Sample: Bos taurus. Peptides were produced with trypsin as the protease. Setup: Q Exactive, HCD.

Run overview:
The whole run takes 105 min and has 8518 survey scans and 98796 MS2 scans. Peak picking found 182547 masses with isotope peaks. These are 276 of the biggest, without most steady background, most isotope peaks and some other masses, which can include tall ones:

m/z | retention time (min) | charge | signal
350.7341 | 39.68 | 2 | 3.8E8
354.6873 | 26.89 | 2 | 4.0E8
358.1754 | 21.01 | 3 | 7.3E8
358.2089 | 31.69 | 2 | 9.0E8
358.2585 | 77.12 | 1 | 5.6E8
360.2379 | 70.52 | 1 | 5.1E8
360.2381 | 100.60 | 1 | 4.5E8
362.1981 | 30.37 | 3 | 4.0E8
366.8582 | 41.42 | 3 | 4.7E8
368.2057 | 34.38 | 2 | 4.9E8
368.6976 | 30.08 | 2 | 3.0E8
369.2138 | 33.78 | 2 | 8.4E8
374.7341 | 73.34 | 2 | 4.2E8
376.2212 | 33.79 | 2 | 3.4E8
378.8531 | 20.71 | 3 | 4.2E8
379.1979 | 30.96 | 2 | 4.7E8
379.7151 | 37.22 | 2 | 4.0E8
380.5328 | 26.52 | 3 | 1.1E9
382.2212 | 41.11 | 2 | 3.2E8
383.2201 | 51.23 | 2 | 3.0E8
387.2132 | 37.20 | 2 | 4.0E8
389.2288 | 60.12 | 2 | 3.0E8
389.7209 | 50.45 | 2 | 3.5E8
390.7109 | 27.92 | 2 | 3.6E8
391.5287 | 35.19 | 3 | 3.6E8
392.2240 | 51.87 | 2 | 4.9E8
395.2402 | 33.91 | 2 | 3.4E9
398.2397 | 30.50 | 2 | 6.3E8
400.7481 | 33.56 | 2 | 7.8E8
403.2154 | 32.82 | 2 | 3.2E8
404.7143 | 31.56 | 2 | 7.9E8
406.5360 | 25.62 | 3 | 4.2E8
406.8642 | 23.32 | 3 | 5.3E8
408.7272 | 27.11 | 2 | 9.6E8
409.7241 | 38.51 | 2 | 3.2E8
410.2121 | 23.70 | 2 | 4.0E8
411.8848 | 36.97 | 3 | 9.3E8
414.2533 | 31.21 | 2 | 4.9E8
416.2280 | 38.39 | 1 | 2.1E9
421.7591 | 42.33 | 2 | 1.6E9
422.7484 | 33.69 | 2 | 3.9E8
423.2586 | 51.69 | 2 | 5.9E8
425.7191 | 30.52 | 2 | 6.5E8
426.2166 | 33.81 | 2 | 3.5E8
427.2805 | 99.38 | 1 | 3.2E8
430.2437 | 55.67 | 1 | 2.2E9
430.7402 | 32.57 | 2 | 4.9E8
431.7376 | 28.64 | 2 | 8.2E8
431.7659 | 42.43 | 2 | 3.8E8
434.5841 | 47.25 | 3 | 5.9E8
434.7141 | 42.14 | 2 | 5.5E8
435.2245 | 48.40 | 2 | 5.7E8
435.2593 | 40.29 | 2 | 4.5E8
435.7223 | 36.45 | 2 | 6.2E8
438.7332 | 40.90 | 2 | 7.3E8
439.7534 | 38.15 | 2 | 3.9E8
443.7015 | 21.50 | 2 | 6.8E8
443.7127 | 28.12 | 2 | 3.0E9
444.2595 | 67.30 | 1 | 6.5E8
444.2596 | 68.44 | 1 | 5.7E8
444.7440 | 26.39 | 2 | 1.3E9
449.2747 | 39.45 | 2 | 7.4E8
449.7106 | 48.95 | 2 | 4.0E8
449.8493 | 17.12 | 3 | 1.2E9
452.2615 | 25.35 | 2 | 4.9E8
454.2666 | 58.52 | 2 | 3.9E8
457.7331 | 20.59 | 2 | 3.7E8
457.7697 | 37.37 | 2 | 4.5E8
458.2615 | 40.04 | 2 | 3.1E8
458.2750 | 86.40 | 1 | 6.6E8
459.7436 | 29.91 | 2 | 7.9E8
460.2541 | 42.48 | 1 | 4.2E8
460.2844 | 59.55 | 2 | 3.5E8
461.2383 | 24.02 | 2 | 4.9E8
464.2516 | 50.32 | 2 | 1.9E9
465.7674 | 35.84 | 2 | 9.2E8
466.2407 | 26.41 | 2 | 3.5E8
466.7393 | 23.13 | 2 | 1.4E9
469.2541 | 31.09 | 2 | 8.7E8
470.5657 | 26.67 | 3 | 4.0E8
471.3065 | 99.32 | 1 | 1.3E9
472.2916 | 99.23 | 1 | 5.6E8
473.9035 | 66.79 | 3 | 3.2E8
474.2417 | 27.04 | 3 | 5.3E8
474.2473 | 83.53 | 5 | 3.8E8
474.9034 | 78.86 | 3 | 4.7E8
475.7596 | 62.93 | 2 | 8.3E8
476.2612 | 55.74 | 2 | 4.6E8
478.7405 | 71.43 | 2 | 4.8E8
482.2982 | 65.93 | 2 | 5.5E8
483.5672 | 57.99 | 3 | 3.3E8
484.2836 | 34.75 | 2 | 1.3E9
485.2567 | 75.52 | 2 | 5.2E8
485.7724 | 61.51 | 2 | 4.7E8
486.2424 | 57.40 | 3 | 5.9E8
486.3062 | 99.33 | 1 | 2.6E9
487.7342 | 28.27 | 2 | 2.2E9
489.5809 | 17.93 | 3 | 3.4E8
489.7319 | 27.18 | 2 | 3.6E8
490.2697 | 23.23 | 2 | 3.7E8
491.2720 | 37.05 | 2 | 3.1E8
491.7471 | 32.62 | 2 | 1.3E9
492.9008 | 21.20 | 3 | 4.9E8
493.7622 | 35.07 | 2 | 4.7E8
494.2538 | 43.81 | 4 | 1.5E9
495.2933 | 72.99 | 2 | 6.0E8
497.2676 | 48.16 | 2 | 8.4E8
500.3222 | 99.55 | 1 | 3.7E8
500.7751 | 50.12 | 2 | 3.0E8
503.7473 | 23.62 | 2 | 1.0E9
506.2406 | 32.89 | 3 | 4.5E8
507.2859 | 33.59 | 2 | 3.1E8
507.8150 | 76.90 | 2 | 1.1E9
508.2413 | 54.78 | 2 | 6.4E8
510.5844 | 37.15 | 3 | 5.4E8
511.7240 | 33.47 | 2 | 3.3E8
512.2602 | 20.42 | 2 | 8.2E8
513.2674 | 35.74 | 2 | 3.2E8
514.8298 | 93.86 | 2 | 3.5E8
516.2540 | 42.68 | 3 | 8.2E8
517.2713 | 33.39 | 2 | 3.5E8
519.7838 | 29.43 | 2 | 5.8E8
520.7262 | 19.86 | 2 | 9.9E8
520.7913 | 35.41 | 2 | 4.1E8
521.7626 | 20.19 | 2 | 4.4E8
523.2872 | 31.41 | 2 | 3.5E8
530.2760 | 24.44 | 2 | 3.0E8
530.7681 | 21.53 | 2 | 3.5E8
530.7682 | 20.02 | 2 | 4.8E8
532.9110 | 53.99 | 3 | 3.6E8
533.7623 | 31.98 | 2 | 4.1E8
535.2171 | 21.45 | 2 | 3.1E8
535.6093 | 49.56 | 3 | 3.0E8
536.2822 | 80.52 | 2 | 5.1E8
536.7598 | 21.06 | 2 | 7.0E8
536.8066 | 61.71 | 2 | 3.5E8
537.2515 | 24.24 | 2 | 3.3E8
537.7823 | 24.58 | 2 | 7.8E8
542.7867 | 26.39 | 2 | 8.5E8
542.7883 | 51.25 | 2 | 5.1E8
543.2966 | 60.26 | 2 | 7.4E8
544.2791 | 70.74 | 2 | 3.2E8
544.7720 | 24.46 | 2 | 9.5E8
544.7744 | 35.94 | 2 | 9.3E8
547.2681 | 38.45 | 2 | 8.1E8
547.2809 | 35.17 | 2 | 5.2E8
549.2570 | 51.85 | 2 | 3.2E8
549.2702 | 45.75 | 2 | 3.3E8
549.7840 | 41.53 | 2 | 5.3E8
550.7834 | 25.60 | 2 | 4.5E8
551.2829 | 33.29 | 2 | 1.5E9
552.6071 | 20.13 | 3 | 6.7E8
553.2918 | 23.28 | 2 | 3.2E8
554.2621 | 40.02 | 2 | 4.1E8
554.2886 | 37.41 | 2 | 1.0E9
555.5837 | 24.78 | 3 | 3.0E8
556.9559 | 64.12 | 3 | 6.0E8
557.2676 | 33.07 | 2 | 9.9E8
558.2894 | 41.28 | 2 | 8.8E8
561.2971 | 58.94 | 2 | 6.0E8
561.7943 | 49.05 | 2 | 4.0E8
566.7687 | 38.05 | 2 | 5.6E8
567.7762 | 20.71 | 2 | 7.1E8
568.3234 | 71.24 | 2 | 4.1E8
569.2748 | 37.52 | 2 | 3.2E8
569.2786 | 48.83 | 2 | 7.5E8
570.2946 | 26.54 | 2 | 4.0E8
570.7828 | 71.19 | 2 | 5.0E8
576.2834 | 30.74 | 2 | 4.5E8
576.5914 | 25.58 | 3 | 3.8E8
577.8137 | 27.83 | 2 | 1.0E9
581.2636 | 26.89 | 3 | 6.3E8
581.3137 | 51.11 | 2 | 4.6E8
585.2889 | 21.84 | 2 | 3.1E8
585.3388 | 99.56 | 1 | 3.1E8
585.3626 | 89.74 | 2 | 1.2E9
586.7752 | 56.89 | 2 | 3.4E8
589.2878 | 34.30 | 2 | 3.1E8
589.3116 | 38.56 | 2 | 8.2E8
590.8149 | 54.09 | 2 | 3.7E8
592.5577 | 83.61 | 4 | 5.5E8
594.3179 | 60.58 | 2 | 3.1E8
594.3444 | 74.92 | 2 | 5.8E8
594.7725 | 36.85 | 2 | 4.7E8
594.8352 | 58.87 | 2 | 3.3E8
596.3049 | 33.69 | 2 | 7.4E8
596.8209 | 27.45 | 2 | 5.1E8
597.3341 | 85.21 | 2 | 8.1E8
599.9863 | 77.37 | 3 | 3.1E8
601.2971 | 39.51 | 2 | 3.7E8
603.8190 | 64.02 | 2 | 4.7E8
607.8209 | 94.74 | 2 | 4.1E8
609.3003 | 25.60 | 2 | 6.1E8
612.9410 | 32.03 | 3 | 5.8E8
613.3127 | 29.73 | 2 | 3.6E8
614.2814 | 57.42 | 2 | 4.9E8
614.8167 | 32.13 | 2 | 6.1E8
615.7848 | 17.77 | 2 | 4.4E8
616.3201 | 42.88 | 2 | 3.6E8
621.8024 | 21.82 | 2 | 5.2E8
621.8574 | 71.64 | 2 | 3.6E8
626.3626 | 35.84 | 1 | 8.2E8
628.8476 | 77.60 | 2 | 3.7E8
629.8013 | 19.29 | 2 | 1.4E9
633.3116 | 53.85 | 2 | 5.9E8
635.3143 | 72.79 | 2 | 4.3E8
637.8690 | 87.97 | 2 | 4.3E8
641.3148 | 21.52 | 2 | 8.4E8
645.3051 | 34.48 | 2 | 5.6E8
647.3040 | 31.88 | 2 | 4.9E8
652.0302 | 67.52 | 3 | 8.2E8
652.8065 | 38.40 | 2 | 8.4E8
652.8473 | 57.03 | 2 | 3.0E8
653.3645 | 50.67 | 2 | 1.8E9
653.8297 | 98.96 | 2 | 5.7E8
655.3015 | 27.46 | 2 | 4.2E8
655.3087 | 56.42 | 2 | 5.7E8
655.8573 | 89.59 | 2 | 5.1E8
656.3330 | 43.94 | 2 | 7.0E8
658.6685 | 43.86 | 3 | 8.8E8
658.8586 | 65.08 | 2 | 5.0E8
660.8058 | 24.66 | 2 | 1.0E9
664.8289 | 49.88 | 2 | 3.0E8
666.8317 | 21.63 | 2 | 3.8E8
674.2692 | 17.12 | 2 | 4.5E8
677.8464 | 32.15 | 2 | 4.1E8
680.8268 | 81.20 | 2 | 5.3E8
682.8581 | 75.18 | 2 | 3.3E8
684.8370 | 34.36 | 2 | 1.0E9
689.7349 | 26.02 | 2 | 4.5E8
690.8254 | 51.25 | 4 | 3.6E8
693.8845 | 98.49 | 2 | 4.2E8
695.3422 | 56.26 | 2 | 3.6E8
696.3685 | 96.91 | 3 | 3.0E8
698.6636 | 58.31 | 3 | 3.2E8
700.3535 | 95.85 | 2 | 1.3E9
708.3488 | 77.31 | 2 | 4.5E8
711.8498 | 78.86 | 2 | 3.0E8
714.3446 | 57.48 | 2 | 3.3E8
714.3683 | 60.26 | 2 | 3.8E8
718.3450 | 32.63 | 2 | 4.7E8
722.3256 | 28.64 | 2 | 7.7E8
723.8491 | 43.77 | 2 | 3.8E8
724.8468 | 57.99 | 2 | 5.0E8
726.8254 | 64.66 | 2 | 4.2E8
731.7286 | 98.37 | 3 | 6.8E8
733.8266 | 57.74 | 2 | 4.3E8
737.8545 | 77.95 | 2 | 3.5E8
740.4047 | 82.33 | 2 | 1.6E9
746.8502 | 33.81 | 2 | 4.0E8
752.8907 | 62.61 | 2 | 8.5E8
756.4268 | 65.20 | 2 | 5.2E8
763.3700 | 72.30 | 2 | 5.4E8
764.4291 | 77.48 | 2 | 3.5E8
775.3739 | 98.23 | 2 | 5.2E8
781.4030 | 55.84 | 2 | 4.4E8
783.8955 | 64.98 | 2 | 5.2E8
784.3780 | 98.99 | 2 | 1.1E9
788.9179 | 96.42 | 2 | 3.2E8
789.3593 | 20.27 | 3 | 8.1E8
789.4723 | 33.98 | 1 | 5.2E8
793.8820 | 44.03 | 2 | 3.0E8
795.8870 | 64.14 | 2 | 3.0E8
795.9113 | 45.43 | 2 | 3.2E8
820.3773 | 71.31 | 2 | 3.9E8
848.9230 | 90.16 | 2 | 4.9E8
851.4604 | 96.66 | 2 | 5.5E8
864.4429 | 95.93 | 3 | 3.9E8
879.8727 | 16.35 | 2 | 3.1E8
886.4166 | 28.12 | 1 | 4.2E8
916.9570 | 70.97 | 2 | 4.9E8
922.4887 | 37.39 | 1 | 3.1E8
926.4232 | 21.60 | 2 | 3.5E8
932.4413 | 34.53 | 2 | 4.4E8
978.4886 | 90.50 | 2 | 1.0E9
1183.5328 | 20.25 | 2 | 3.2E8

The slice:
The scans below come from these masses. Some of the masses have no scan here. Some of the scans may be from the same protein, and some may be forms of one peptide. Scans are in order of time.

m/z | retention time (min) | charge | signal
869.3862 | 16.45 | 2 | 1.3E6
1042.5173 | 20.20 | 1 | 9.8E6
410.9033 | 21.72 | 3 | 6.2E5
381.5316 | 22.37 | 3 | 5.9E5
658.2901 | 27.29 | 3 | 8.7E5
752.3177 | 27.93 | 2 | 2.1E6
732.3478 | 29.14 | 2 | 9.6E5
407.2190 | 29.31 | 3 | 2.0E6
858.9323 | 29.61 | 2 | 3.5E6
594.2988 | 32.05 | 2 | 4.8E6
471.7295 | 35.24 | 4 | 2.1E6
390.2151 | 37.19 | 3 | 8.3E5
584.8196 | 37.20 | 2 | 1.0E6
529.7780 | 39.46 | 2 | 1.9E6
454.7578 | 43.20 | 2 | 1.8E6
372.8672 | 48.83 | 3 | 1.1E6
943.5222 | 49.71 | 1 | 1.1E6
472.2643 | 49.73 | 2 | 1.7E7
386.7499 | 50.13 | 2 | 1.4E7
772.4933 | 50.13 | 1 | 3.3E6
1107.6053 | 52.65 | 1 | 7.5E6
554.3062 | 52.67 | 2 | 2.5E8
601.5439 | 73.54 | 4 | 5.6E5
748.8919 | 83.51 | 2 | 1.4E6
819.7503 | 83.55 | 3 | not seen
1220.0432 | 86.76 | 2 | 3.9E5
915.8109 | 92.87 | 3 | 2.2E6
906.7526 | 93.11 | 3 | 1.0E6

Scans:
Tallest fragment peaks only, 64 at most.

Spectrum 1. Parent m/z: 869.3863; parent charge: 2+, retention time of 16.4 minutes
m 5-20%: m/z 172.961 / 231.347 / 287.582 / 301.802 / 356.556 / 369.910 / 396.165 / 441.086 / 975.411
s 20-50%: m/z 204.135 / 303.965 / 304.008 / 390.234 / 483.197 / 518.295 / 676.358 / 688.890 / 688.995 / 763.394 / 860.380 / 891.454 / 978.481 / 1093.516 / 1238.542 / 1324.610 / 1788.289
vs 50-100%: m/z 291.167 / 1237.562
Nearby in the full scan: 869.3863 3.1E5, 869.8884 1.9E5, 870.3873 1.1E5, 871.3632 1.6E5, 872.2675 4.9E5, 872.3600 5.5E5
Candidate peptides:
1. AGGGGGGSGSDSGASGTGAVSGK [high, 99%]
Protein: Doublesex and mab-3 related transcription factor 1 (DMRT1, C0LZJ1)
Assignments: 204.135 y2 | 291.167 y3 | 390.234 y4 | 396.165 b7-H2O | 483.197 b8-H2O | 518.295 y6 | 676.358 y8 | 763.394 y9 | 860.380 precursor-H2O^2 | 891.454 y11 | 978.481 y12 | 1093.516 y13 | 1237.562 y15 | 1324.610 y16

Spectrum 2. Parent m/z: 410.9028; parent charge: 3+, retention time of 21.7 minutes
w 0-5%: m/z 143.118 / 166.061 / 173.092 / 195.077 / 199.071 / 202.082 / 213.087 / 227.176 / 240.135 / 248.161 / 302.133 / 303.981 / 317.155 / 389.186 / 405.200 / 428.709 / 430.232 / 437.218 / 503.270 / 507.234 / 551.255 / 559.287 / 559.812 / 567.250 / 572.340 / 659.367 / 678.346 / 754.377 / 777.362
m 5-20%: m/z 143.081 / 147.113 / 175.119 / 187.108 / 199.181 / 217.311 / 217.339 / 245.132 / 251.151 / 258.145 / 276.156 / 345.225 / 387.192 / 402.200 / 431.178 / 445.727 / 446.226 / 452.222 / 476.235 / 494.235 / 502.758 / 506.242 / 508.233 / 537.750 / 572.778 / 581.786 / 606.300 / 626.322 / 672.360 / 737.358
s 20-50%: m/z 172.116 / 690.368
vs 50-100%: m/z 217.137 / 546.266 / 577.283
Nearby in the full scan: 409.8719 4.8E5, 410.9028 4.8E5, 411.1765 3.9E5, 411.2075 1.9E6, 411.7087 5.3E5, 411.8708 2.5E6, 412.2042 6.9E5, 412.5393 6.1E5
Candidate peptides:
1. LLIHQGPSHTK [fairly high, 90%]
Protein: Ankyrin repeat and SAM domain-containing protein 1A (ANKS1A, A0A3Q1MSQ6)
Assignments: 147.113 y1 | 199.181 a2 | 227.176 b2 | 248.161 y2 | 437.218 y8-H2O^2 | 446.226 y8^2 | 626.322 y6 | 737.358 y7-NH3
Likely interfering peptide: MLTAEEK, charge 2, m/z 411.21; its peaks: 245.132 b2 | 276.156 y2 | 405.200 y3 | 476.235 y4 | 577.283 y5 | 690.368 y6

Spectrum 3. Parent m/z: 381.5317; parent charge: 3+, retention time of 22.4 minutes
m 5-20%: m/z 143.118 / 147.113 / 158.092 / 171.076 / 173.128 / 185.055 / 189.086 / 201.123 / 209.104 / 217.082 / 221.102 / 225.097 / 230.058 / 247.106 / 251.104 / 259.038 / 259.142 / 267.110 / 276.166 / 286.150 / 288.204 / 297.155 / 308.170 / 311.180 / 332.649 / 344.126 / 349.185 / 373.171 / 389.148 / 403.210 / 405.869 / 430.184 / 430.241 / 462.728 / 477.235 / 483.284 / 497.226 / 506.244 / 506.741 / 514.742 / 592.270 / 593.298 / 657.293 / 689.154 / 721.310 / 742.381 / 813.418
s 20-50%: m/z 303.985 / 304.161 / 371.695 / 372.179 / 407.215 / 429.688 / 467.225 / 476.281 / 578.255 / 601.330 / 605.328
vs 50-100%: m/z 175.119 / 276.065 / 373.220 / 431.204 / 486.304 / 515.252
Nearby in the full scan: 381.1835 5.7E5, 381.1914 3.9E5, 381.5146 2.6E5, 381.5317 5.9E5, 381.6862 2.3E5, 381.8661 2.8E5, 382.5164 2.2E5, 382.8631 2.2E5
Candidate peptides:
1. LSEAHESLTR [high, 99%]
Protein: Angiomotin-like protein 2 (AMOTL2, F1MRK3)
Assignments: 158.092 y1-NH3 | 173.128 a2 | 175.119 y1 | 201.123 b2 | 259.142 y2-NH3 | 276.166 y2 | 371.695 y6^2 | 407.215 y7^2 | 462.728 y8-H2O^2 | 467.225 HESL internal | 476.281 y4 | 506.244 y9-H2O^2 | 506.741 y9-NH3^2 | 515.252 y9^2 | 605.328 y5 | 742.381 y6 | 813.418 y7

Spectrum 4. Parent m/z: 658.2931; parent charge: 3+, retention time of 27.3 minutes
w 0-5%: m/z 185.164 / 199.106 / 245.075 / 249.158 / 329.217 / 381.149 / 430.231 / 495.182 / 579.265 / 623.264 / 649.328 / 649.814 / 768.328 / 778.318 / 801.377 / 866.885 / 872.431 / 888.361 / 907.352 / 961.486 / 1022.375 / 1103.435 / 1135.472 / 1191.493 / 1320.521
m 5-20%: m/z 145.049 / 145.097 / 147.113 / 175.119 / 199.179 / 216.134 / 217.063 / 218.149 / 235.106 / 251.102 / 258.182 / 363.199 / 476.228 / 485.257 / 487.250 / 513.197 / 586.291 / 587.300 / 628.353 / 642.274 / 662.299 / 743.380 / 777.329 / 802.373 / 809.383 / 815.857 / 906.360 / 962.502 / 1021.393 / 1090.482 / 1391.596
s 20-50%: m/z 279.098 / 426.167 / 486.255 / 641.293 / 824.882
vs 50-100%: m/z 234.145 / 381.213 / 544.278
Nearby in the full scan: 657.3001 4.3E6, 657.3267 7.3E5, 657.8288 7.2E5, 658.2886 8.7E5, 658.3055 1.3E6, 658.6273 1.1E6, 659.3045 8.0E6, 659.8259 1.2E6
Candidate peptides: no reliable match

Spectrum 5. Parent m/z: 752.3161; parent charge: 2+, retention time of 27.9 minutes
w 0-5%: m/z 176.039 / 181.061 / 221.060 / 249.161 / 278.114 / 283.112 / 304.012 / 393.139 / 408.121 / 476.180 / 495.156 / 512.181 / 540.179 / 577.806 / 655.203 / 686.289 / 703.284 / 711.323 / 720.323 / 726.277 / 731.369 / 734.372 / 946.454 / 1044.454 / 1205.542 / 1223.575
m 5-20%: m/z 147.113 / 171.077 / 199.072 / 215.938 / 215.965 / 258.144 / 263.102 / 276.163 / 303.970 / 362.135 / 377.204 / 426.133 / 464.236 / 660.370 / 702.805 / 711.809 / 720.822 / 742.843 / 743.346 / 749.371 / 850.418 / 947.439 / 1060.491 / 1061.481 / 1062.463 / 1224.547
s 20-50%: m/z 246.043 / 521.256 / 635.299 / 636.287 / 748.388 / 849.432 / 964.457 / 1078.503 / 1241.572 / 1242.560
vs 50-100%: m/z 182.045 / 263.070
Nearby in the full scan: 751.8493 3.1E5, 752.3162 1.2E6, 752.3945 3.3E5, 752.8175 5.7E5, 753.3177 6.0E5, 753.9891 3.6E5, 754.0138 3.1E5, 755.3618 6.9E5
Candidate peptides:
1. DM(ox)YNDTLNGSTEK [high, 99%]
Protein: KH domain-containing RNA-binding protein QKI (QKI, Q5W9D7)
Assignments: 147.113 y1 | 199.072 b2-CH4SO | 258.144 y2-H2O | 263.070 b2 | 278.114 YN internal | 362.135 b3-CH4SO | 377.204 y3 | 393.139 YND internal | 408.121 b3-H2O | 426.133 b3 | 464.236 y4 | 476.180 b4-CH4SO | 512.181 a4 | 521.256 y5 | 540.179 b4 | 635.299 y6 | 655.203 b5 | 686.289 y12-NH3^2 | 720.323 precursor-CH4SO^2 | 720.822 precursor-CH4SO^2 13C | 748.388 y7 | 849.432 y8 | 946.454 y9-H2O | 947.439 y9-NH3 | 964.457 y9 | 1060.491 y10-H2O | 1061.481 y10-NH3 | 1078.503 y10 | 1224.547 y11-NH3 | 1241.572 y11

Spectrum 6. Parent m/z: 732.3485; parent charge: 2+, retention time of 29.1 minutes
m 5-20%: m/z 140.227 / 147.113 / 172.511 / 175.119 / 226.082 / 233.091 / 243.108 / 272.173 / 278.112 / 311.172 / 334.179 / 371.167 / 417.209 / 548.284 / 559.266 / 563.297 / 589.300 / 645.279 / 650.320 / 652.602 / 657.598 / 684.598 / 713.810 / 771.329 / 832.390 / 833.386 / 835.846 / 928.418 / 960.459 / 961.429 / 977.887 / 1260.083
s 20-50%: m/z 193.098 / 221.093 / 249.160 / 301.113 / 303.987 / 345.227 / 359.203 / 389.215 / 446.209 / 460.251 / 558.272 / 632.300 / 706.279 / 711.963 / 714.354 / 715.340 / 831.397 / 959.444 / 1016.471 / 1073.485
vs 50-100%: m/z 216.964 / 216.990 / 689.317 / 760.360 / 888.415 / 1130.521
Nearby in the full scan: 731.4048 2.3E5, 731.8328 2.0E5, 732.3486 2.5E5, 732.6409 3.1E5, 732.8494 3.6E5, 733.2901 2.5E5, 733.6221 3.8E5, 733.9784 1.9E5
Candidate peptides:
1. GYLGGGAGAAGGADAGNK [high, 99%]
Protein: YY1 transcription factor (YY1, A0AAA9T797)
Assignments: 147.113 y1 | 193.098 a2 | 221.093 b2 | 243.108 AGN internal | 301.113 GGAD internal | 334.179 b3 | 389.215 y4 | 558.272 b7-H2O | 632.300 y7 | 689.317 y8 | 760.360 y9 | 831.397 y10 | 832.390 b11 | 888.415 y11 | 959.444 y12 | 960.459 b13 | 1016.471 y13 | 1073.485 y14 | 1130.521 y15

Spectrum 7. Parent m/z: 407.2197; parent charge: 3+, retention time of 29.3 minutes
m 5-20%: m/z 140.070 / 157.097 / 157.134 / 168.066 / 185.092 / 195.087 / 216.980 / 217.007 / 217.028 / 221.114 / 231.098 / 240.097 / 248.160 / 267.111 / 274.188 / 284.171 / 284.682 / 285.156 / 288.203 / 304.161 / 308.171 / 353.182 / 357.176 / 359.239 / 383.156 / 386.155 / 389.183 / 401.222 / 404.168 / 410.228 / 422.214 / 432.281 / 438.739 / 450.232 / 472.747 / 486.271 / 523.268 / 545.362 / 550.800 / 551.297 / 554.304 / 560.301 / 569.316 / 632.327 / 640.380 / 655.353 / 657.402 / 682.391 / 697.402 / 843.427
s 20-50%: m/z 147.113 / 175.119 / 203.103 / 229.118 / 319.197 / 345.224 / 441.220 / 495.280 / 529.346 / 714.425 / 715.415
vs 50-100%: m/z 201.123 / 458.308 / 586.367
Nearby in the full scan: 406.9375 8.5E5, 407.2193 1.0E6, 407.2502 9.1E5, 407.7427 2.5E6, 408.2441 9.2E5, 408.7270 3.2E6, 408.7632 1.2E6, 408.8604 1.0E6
Candidate peptides:
1. TELGHLGEVHK [high, 99%]
Protein: Ribonucleoprotein PTB-binding 1 (RAVER2, F1N2C2)
Assignments: 147.113 y1 | 203.103 a2 | 231.098 b2 | 284.171 y2 | 285.156 y5^2 | 410.228 y7^2 | 438.739 y8^2 | 486.271 y9-H2O^2 | 495.280 y9^2 | 550.800 y10-H2O^2 | 551.297 y5-H2O | 682.391 y6
Likely interfering peptide: VGQAVALR, charge 2, m/z 407.25; its peaks: 157.097 b2 | 175.119 y1 | 288.203 y2 | 359.239 y3 | 458.308 y4 | 529.346 y5 | 657.402 y6 | 714.425 y7

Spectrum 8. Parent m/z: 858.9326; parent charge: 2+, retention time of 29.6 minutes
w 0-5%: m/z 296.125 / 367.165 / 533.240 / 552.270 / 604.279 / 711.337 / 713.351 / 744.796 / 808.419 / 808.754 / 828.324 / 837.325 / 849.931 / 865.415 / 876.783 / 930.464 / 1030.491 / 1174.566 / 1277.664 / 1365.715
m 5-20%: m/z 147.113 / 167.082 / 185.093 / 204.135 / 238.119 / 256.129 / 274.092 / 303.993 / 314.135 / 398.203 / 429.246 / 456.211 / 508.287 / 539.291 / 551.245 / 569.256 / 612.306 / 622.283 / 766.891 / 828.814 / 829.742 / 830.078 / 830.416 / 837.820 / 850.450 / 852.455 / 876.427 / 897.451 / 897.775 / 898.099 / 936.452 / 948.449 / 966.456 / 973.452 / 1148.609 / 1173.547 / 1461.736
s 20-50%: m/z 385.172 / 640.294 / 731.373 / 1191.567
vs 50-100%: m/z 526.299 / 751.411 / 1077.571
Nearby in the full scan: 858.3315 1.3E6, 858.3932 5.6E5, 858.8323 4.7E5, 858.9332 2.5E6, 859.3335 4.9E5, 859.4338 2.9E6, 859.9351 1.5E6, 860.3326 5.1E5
Candidate peptides:
1. PSAPSEAPQTPGAPPQGK [high, 99%]
Protein: Doublesex and mab-3 related transcription factor 1 (DMRT1, C0LZJ1)
Assignments: 147.113 y1 | 167.082 b2-H2O | 185.093 b2 | 204.135 y2 | 238.119 b3-H2O | 256.129 b3 | 296.125 PSE-H2O internal | 314.135 PSE internal | 385.172 APSE internal | 398.203 APQT internal | 429.246 y4 | 526.299 y5 | 539.291 y11^2 | 551.245 b6-H2O | 569.256 b6 | 622.283 b7-H2O | 640.294 b7 | 731.373 y15^2 | 751.411 y8 | 766.891 y16^2 | 849.931 precursor-H2O^2 | 852.455 y9 | 865.415 b9 | 948.449 b10-H2O | 966.456 b10 | 1077.571 y11 | 1148.609 y12 | 1173.547 b13-H2O | 1191.567 b13 | 1461.736 y15

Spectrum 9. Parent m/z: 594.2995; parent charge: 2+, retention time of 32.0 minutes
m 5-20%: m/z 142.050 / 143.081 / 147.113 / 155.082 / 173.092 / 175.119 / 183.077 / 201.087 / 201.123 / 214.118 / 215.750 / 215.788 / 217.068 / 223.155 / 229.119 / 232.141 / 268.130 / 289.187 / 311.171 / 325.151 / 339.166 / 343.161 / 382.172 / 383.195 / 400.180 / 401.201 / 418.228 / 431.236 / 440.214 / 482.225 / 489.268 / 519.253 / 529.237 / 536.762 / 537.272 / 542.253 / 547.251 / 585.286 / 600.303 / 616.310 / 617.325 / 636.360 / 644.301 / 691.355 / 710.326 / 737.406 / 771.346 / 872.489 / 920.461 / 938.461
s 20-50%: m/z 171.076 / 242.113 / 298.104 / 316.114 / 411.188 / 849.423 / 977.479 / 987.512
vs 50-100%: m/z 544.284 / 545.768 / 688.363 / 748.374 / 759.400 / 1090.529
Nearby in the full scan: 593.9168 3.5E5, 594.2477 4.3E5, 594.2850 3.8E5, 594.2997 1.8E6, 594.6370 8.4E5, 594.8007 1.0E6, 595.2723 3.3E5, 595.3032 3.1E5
Candidate peptides:
1. EADLAAQAEAAK [high, 99%]
Protein: Large ribosomal subunit protein uL11m (MRPL11, Q2YDI0)
Assignments: 147.113 y1 | 173.092 a2 | 183.077 b2-H2O | 201.087 b2 | 201.123 y2-NH3 | 289.187 y3 | 298.104 b3-H2O | 316.114 b3 | 343.161 AEAA internal | 400.180 AQAE internal | 401.201 y4-NH3 | 411.188 b4-H2O | 418.228 y4 | 482.225 b5-H2O | 489.268 y5 | 600.303 y6-NH3 | 617.325 y6 | 688.363 y7 | 759.400 y8 | 872.489 y9 | 987.512 y10

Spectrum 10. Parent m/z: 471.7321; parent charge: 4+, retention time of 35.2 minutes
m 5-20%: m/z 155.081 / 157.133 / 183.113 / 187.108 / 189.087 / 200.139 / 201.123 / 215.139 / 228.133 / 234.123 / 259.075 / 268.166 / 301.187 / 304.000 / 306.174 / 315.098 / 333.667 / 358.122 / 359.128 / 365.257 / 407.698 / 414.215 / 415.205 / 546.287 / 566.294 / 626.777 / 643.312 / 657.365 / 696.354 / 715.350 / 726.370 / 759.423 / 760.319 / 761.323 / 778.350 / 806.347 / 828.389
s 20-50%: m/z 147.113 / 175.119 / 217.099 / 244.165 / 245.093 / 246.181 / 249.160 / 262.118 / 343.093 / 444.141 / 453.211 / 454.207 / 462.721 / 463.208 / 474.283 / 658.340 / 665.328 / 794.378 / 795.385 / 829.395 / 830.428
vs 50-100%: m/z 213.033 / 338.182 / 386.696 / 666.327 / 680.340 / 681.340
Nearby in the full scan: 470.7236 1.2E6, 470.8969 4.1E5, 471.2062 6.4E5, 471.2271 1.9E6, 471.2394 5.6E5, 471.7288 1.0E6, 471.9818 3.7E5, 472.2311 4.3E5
Candidate peptides: none found

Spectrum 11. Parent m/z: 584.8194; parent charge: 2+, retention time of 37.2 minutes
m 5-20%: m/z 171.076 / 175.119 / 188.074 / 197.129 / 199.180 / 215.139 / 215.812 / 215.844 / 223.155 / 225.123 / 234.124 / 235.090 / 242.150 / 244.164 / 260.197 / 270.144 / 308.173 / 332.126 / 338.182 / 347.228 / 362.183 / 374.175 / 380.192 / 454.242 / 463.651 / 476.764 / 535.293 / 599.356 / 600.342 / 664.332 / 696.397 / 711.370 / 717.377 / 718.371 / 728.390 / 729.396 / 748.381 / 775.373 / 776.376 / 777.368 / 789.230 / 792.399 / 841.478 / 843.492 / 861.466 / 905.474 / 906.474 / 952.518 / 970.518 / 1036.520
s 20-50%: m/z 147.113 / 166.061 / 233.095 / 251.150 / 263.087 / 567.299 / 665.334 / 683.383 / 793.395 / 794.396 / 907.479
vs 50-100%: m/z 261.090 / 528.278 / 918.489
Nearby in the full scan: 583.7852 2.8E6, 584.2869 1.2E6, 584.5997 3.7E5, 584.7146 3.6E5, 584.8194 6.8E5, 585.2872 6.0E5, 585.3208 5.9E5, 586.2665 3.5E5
Candidate peptides:
1. IHGLTETIER [high, 99%]
Protein: Cerebellar deration related protein 2 like (CDR2L, A0AAA9SVG0)
Assignments: 175.119 y1 | 223.155 a2 | 251.150 b2 | 308.173 b3 | 528.278 y9^2 | 748.381 y6 | 861.466 y7 | 918.489 y8
Likely interfering peptide: MELQEM(ox)QLK, charge 2, m/z 583.28; its peaks: 147.113 y1 | 260.197 y2 | 261.090 b2 | 374.175 b3 | 535.293 y4 | 664.332 y5 | 905.474 y7

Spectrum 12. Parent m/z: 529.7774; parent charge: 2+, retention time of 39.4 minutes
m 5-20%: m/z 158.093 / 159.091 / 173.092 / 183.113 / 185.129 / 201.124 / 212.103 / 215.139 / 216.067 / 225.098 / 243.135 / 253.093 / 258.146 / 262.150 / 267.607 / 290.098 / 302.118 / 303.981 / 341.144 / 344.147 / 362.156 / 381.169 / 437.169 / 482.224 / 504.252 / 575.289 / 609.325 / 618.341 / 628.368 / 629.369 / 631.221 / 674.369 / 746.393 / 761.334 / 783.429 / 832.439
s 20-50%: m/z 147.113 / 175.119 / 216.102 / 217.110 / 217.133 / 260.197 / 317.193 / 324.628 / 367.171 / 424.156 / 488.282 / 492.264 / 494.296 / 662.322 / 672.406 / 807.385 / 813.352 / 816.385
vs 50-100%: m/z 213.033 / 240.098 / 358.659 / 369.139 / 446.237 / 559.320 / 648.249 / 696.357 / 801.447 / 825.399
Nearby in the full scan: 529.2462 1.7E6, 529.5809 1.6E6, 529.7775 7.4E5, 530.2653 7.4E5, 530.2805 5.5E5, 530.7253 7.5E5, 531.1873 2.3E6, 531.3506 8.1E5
Candidate peptides:
1. EQELLEAAR [high, 99%]
Protein: Ankyrin repeat and SAM domain-containing protein 1A (ANKS1A, A0A3Q1MSQ6)
Assignments: 158.093 y1-NH3 | 175.119 y1 | 240.098 b2-H2O | 317.193 y3 | 369.139 b3-H2O | 446.237 y4 | 482.224 b4-H2O | 559.320 y5 | 672.406 y6 | 801.447 y7
Likely interfering peptide: SHHDGNIESDSFLK, charge 3, m/z 529.25; its peaks: 147.113 y1 | 225.098 b2 | 260.197 y2 | 362.156 b3 | 494.296 y4 | 609.325 y5 | 648.249 b6 | 696.357 y6 | 761.334 b7 | 825.399 y7

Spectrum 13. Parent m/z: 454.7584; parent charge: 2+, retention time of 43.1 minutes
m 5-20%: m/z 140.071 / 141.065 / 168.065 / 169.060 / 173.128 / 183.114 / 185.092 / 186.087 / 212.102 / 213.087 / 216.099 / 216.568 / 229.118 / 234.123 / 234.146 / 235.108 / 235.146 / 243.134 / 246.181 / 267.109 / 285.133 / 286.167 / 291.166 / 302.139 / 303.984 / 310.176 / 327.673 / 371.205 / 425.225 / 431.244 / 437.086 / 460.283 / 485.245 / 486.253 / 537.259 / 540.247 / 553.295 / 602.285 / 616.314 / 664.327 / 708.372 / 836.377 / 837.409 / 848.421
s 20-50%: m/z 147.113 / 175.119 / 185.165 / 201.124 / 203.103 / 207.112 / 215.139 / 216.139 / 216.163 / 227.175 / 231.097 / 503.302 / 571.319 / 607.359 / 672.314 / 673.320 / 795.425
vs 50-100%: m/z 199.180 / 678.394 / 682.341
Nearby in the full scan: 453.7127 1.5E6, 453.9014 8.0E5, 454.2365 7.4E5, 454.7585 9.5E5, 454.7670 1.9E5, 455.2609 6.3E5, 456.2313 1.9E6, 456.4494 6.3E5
Candidate peptides:
1. LLEVYGSK [high, 99%]
Protein: Thiamine-triphosphatase (THTPA, Q8MKF1)
Assignments: 147.113 y1 | 199.180 a2 | 227.175 b2 | 234.146 y2 | 291.166 y3 | 553.295 y5 | 664.327 y6-H2O | 682.341 y6 | 795.425 y7

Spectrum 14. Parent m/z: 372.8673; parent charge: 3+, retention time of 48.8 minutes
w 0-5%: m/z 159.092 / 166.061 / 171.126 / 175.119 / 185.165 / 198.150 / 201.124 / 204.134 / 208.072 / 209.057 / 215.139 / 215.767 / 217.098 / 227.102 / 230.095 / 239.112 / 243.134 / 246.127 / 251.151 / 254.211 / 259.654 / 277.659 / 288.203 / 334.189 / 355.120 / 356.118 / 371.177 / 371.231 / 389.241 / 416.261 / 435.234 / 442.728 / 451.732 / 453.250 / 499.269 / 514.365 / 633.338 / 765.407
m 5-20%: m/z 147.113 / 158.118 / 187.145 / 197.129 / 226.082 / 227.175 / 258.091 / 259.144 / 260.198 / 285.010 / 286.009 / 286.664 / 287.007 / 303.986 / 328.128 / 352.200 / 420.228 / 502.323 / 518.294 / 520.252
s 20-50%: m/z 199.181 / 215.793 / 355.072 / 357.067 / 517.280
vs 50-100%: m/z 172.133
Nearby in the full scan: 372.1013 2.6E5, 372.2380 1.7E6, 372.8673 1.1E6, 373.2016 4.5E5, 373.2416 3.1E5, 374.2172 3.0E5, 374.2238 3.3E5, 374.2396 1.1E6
Candidate peptides:
1. TIHTFPC(cam)LK [high, 99%]
Protein: Cerebellar deration related protein 2 like (CDR2L, A0AAA9SVG0)
Assignments: 147.113 y1 | 187.145 a2 | 197.129 b2-H2O | 215.139 b2 | 259.144 y4^2 | 260.198 y2 | 334.189 b3-H2O | 352.200 b3 | 371.177 PC(cam)L internal | 420.228 y3 | 435.234 b4-H2O | 442.728 y7-H2O^2 | 451.732 y7^2 | 453.250 b4 | 499.269 y8-H2O^2 | 517.280 y4

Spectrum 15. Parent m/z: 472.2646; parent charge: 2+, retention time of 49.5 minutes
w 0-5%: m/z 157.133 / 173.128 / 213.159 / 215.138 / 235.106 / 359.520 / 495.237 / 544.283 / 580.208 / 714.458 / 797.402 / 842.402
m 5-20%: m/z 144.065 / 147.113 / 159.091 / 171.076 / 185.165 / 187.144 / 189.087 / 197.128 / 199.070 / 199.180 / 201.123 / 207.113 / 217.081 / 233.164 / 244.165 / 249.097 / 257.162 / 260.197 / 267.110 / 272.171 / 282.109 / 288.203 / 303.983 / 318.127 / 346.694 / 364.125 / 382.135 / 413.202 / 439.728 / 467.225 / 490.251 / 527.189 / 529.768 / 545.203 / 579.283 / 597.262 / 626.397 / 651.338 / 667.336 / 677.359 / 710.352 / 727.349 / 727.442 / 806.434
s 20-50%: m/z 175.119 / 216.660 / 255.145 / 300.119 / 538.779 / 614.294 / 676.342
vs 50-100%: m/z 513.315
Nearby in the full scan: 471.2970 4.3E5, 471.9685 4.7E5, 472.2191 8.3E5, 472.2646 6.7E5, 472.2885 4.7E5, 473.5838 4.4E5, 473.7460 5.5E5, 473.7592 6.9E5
Candidate peptides:
1. DTTLPALGR [fairly high, 95%]
Protein: Trifunctional enzyme subunit alpha, mitochondrial (HADHA, Q3SZ00)
Assignments: 175.119 y1 | 189.087 a2 | 199.070 b2-H2O | 217.081 b2 | 257.162 y5^2 | 300.119 b3-H2O | 318.127 b3 | 413.202 b4-H2O | 513.315 y5 | 626.397 y6 | 727.442 y7

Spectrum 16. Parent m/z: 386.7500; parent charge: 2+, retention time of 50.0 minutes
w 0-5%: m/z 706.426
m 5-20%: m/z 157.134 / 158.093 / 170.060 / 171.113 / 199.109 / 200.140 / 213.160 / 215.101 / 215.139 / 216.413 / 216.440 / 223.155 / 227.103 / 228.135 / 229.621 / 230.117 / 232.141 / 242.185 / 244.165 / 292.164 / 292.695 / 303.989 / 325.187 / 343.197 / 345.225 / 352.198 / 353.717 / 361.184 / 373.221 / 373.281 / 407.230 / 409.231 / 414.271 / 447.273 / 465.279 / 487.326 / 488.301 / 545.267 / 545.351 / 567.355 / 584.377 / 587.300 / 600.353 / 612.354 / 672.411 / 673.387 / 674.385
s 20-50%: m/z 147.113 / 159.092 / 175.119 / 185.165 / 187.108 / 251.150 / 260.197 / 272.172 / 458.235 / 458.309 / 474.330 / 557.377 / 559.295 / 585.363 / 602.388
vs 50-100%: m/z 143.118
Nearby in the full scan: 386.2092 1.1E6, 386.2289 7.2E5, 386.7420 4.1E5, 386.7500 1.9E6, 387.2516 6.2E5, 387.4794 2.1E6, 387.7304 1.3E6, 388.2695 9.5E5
Candidate peptides:
1. GLQTILK [high, 99%]
Protein: Trifunctional enzyme subunit alpha, mitochondrial (HADHA, Q3SZ00)
Assignments: 143.118 a2 | 147.113 y1 | 171.113 b2 | 242.185 y2-H2O | 260.197 y2 | 292.695 y5-H2O^2 | 325.187 LQT-H2O internal | 343.197 LQT internal | 373.281 y3 | 474.330 y4 | 584.377 y5-H2O | 585.363 y5-NH3 | 602.388 y5

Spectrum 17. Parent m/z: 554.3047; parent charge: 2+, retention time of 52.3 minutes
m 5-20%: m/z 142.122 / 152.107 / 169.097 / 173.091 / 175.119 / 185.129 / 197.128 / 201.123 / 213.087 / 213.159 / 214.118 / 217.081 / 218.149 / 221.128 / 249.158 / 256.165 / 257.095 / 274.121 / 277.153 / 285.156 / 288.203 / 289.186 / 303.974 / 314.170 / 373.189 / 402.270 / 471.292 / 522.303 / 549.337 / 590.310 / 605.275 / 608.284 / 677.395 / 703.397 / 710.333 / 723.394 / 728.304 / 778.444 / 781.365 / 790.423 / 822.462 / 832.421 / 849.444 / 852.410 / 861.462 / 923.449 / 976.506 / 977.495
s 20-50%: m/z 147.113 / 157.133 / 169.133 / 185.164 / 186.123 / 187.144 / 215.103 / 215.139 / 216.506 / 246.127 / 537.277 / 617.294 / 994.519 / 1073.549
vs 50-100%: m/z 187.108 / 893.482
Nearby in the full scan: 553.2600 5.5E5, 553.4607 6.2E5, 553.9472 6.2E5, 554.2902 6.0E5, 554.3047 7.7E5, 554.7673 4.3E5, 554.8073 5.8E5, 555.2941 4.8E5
Candidate peptides:
1. LTDTQFLAAK [high, 99%]
Protein: MAGE family member D2 (MAGED2, Q17QL4)
Assignments: 147.113 y1 | 187.144 a2 | 197.128 b2-H2O | 201.123 y2-NH3 | 215.139 b2 | 218.149 y2 | 256.165 LAA internal | 289.186 y3 | 402.270 y4 | 549.337 y5 | 677.395 y6 | 778.444 y7 | 976.506 y9-H2O | 977.495 y9-NH3 | 994.519 y9

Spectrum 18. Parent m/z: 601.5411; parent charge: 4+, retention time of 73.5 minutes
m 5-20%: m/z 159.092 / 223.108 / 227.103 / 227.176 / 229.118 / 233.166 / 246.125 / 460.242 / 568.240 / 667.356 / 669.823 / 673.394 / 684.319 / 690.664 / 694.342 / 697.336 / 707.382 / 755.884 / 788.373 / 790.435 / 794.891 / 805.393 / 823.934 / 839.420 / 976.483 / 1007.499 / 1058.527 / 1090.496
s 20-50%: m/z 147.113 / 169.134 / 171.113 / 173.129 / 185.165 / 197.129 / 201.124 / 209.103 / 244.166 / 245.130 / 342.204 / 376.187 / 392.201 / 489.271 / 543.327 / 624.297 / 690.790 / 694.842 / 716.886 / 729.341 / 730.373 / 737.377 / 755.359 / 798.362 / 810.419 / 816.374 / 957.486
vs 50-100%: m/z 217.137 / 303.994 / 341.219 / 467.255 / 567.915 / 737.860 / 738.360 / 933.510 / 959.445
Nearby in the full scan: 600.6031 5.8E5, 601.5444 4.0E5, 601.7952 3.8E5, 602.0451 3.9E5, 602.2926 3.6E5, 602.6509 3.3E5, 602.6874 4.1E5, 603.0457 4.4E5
Candidate peptides:
1. AHPFFESISWEDLHHQTPPK [fairly high, 90%]
Protein: 3-phosphoinositide-dependent protein kinase 1 (PDPK1, A0AAA9S663)
Assignments: 147.113 y1 | 159.092 imm(W) | 171.113 y3^2 | 209.103 b2 | 244.166 y2 | 341.219 y3 | 392.201 PFF internal | 694.342 y11^2 | 694.842 y11^2 13C | 707.382 y6 | 729.341 b6 | 737.860 y12^2 | 738.360 y12^2 13C | 788.373 a7 | 798.362 b7-H2O | 816.374 b7

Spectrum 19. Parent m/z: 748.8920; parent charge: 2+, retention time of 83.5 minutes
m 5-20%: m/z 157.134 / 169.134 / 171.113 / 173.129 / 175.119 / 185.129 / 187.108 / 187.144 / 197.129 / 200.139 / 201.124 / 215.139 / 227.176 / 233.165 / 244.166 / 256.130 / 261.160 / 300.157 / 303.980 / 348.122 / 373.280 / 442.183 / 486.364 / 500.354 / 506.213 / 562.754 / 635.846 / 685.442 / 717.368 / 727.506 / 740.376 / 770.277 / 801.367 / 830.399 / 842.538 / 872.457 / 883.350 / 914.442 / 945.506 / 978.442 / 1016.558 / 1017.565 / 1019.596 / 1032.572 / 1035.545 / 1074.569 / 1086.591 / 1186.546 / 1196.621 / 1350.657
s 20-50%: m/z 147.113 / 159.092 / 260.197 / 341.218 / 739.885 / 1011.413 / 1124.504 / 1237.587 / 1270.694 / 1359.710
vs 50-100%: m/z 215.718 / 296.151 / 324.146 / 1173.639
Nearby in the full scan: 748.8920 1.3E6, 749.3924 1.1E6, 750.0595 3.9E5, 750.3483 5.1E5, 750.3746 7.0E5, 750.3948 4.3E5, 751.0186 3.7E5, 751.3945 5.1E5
Candidate peptides:
1. HWSEDDLQLLIK [high, 99%]
Protein: DnaJ homolog subfamily C member 2 (DNAJC2, Q1RMH9)
Assignments: 147.113 y1 | 159.092 imm(W) | 227.176 LL internal | 260.197 y2 | 296.151 a2 | 324.146 b2 | 373.280 y3 | 442.183 b7^2 | 486.364 y4 | 506.213 b8^2 | 562.754 b9^2 | 727.506 y6 | 739.885 precursor-H2O^2 | 740.376 precursor-NH3^2 | 770.277 b6 | 842.538 y7 | 883.350 b7 | 1011.413 b8 | 1086.591 y9 | 1124.504 b9 | 1173.639 y10 | 1237.587 b10 | 1350.657 b11 | 1359.710 y11

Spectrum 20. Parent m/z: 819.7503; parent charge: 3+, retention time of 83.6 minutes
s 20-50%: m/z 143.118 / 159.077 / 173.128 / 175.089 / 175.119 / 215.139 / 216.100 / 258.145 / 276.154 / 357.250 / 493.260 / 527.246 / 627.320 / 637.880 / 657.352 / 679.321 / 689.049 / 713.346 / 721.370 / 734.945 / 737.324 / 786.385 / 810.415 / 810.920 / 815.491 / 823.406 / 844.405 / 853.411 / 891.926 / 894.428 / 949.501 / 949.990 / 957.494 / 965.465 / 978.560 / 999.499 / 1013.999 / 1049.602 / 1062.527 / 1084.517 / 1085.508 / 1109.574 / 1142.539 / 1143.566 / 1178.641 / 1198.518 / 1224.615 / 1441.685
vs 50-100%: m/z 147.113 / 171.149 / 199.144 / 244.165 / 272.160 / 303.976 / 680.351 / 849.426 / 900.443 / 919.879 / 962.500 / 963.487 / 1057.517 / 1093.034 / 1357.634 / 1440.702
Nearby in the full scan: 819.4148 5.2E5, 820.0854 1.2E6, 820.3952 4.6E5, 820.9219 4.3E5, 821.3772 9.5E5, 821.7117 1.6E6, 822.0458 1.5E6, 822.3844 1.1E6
Candidate peptides:
1. TGIASNILDTISQGNESQHTLEK picked at isotope +1 [high, 99%]
Protein: Ribonucleoprotein PTB-binding 1 (RAVER2, F1N2C2)
Assignments: 147.113 y1 | 159.077 b2 | 244.165 a3 | 258.145 y2-H2O | 272.160 b3 | 276.154 y2 | 527.246 b6-NH3 | 657.352 b7 | 679.321 y12^2 | 786.385 y14^2 | 891.926 y16-NH3^2 | 900.443 y16^2 | 1013.999 y18^2 | 1057.517 y19^2 | 1084.517 y20-NH3^2 | 1085.508 y9 | 1093.034 y20^2 | 1142.539 y10 | 1357.634 y12

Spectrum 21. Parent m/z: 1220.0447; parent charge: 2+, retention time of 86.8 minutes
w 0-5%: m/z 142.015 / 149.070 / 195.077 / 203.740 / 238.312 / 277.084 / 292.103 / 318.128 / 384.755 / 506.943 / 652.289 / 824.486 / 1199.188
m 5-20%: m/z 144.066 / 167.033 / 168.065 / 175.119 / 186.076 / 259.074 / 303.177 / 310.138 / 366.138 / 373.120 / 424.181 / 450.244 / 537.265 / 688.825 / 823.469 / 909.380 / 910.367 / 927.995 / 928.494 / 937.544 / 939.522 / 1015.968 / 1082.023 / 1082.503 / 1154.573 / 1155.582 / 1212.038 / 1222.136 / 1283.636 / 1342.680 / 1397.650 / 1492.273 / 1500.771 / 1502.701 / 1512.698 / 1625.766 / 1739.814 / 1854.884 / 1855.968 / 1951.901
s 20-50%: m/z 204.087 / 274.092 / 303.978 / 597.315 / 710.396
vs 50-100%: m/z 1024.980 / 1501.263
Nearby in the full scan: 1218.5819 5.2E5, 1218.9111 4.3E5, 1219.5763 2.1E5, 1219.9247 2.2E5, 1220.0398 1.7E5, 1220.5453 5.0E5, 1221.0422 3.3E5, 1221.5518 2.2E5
Candidate peptides:
1. EM(ox)NPPDNIDNEESDIIFFQR [high, 99%]
Protein: Interleukin-18 (IL18, Q9TU73)
Assignments: 175.119 y1 | 259.074 b2-H2O | 277.084 b2 | 303.177 y2 | 310.138 PPD internal | 373.120 b3-H2O | 424.181 b4-CH4SO | 450.244 y3 | 537.265 PPDNI internal | 597.315 y4 | 652.289 PPDNID internal | 710.396 y5 | 823.469 y6 | 909.380 b8-H2O | 910.367 b8-NH3 | 1015.968 y17-H2O^2 | 1024.980 y17^2 | 1082.023 y18^2 | 1154.573 y9 | 1155.582 y9 13C | 1283.636 y10 | 1397.650 y11 | 1512.698 y12 | 1625.766 y13 | 1739.814 y14 | 1854.884 y15 | 1951.901 y16

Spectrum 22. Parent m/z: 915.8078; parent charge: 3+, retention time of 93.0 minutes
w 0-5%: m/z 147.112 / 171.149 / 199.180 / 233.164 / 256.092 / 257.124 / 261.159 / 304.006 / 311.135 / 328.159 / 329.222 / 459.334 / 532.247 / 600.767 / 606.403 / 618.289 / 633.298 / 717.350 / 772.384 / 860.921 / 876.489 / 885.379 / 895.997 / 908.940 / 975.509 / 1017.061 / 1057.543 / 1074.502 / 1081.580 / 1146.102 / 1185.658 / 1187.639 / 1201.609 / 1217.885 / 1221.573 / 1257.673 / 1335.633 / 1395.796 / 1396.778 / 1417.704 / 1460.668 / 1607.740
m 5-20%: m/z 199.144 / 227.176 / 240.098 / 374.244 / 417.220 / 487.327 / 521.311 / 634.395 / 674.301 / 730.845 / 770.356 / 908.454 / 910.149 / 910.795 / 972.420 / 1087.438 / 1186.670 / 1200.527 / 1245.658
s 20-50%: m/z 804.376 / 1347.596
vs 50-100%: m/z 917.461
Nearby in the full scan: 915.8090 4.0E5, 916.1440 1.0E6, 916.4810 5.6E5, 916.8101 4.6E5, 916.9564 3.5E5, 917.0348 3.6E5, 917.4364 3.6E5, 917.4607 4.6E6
Candidate peptides:
1. QQAQEEELGISHPIPLPSTAELMVK [fairly high, 90%]
Protein: Doublesex and mab-3 related transcription factor 1 (DMRT1, C0LZJ1)
Assignments: 147.112 y1 | 240.098 b2-NH3 | 257.124 b2 | 311.135 b3-NH3 | 328.159 b3 | 772.384 b14-NH3^2 | 910.149 precursor-NH3^3 | 975.509 y9 | 1185.658 y11 | 1186.670 y11 13C | 1395.796 y13

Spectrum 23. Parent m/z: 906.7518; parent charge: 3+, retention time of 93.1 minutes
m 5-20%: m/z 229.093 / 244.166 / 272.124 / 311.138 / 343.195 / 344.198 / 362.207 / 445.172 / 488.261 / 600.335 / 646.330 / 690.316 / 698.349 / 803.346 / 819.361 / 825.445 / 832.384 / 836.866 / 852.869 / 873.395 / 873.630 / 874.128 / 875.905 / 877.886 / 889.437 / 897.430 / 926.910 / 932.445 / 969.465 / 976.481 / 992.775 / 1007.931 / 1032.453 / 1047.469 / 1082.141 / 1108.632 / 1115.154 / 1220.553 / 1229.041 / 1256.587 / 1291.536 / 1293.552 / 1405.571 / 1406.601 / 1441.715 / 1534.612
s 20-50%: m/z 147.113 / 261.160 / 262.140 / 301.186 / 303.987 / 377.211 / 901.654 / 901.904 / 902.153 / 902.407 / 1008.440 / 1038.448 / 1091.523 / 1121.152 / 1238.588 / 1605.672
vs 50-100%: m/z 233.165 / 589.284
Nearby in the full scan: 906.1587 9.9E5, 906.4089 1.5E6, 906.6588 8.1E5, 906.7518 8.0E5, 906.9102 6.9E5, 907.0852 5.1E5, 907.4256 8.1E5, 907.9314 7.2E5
Candidate peptides:
1. FINNTLYFVAENDEDLESDHFGK picked at isotope +1 [high, 99%]
Protein: Interleukin-18 (IL18, Q9TU73)
Assignments: 147.113 y1 | 233.165 a2 | 261.160 b2 | 488.261 y4 | 690.316 y6 | 803.346 y14^2 | 819.361 y7 | 852.869 y15^2 | 932.445 y8 | 1007.931 y17^2 | 1008.440 y17^2 13C | 1047.469 y9 | 1229.041 y21^2 | 1291.536 y11 | 1405.571 y12 | 1534.612 y13 | 1605.672 y14

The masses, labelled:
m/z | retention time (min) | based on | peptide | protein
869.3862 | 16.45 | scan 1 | AGGGGGGSGSDSGASGTGAVSGK | DMRT1
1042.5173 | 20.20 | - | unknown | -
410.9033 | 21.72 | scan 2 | LLIHQGPSHTK | ANKS1A
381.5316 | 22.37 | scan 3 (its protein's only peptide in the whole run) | LSEAHESLTR | AMOTL2 (rests on one peptide)
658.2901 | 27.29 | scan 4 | unknown | -
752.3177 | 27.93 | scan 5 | DM(ox)YNDTLNGSTEK | QKI
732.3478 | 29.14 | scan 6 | GYLGGGAGAAGGADAGNK | YY1
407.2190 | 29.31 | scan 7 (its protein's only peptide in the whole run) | TELGHLGEVHK | RAVER2 (rests on one peptide)
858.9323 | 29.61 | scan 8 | PSAPSEAPQTPGAPPQGK | DMRT1
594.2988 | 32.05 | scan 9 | EADLAAQAEAAK | MRPL11
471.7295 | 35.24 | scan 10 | unknown | -
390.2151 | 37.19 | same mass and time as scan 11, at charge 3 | IHGLTETIER | CDR2L
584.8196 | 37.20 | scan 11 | IHGLTETIER | CDR2L
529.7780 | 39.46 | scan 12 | EQELLEAAR | ANKS1A
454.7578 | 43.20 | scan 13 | LLEVYGSK | THTPA
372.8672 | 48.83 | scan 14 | TIHTFPC(cam)LK | CDR2L
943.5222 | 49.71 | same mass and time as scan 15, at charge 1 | DTTLPALGR | HADHA
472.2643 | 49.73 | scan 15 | DTTLPALGR | HADHA
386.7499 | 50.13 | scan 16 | GLQTILK | HADHA
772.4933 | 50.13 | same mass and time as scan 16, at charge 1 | GLQTILK | HADHA
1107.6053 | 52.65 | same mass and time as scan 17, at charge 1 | LTDTQFLAAK | MAGED2
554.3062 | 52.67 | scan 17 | LTDTQFLAAK | MAGED2
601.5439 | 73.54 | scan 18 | AHPFFESISWEDLHHQTPPK | PDPK1
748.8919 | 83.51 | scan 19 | HWSEDDLQLLIK | DNAJC2
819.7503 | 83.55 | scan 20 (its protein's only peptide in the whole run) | TGIASNILDTISQGNESQHTLEK picked at isotope +1 | RAVER2 (rests on one peptide)
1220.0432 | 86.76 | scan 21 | EM(ox)NPPDNIDNEESDIIFFQR | IL18
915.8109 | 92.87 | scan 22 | QQAQEEELGISHPIPLPSTAELMVK | DMRT1
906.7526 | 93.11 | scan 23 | FINNTLYFVAENDEDLESDHFGK picked at isotope +1 | IL18

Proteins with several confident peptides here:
- Scans 1, 8 and 22: 3 peptides of Doublesex and mab-3 related transcription factor 1 (DMRT1, C0LZJ1). These scans cover residues 10-50 and 106-130 of its 357 residues.
- Scans 2 and 12: 2 peptides of Ankyrin repeat and SAM domain-containing protein 1A (ANKS1A, A0A3Q1MSQ6). These scans cover residues 4-12 and 135-145 of its 1192 residues.
- Scans 7 and 20: 2 peptides of Ribonucleoprotein PTB-binding 1 (RAVER2, F1N2C2). These scans cover residues 451-461 and 600-622 of its 683 residues.
- Scans 11 and 14: 2 peptides of Cerebellar deration related protein 2 like (CDR2L, A0AAA9SVG0). These scans cover residues 138-147 and 180-188 of its 490 residues.
- Scans 15 and 16: 2 peptides of Trifunctional enzyme subunit alpha, mitochondrial (HADHA, Q3SZ00). These scans cover residues 384-399 of its 763 residues.
- Scans 21 and 23: 2 peptides of Interleukin-18 (IL18, Q9TU73). These scans cover residues 18-40 and 121-140 of its 193 residues.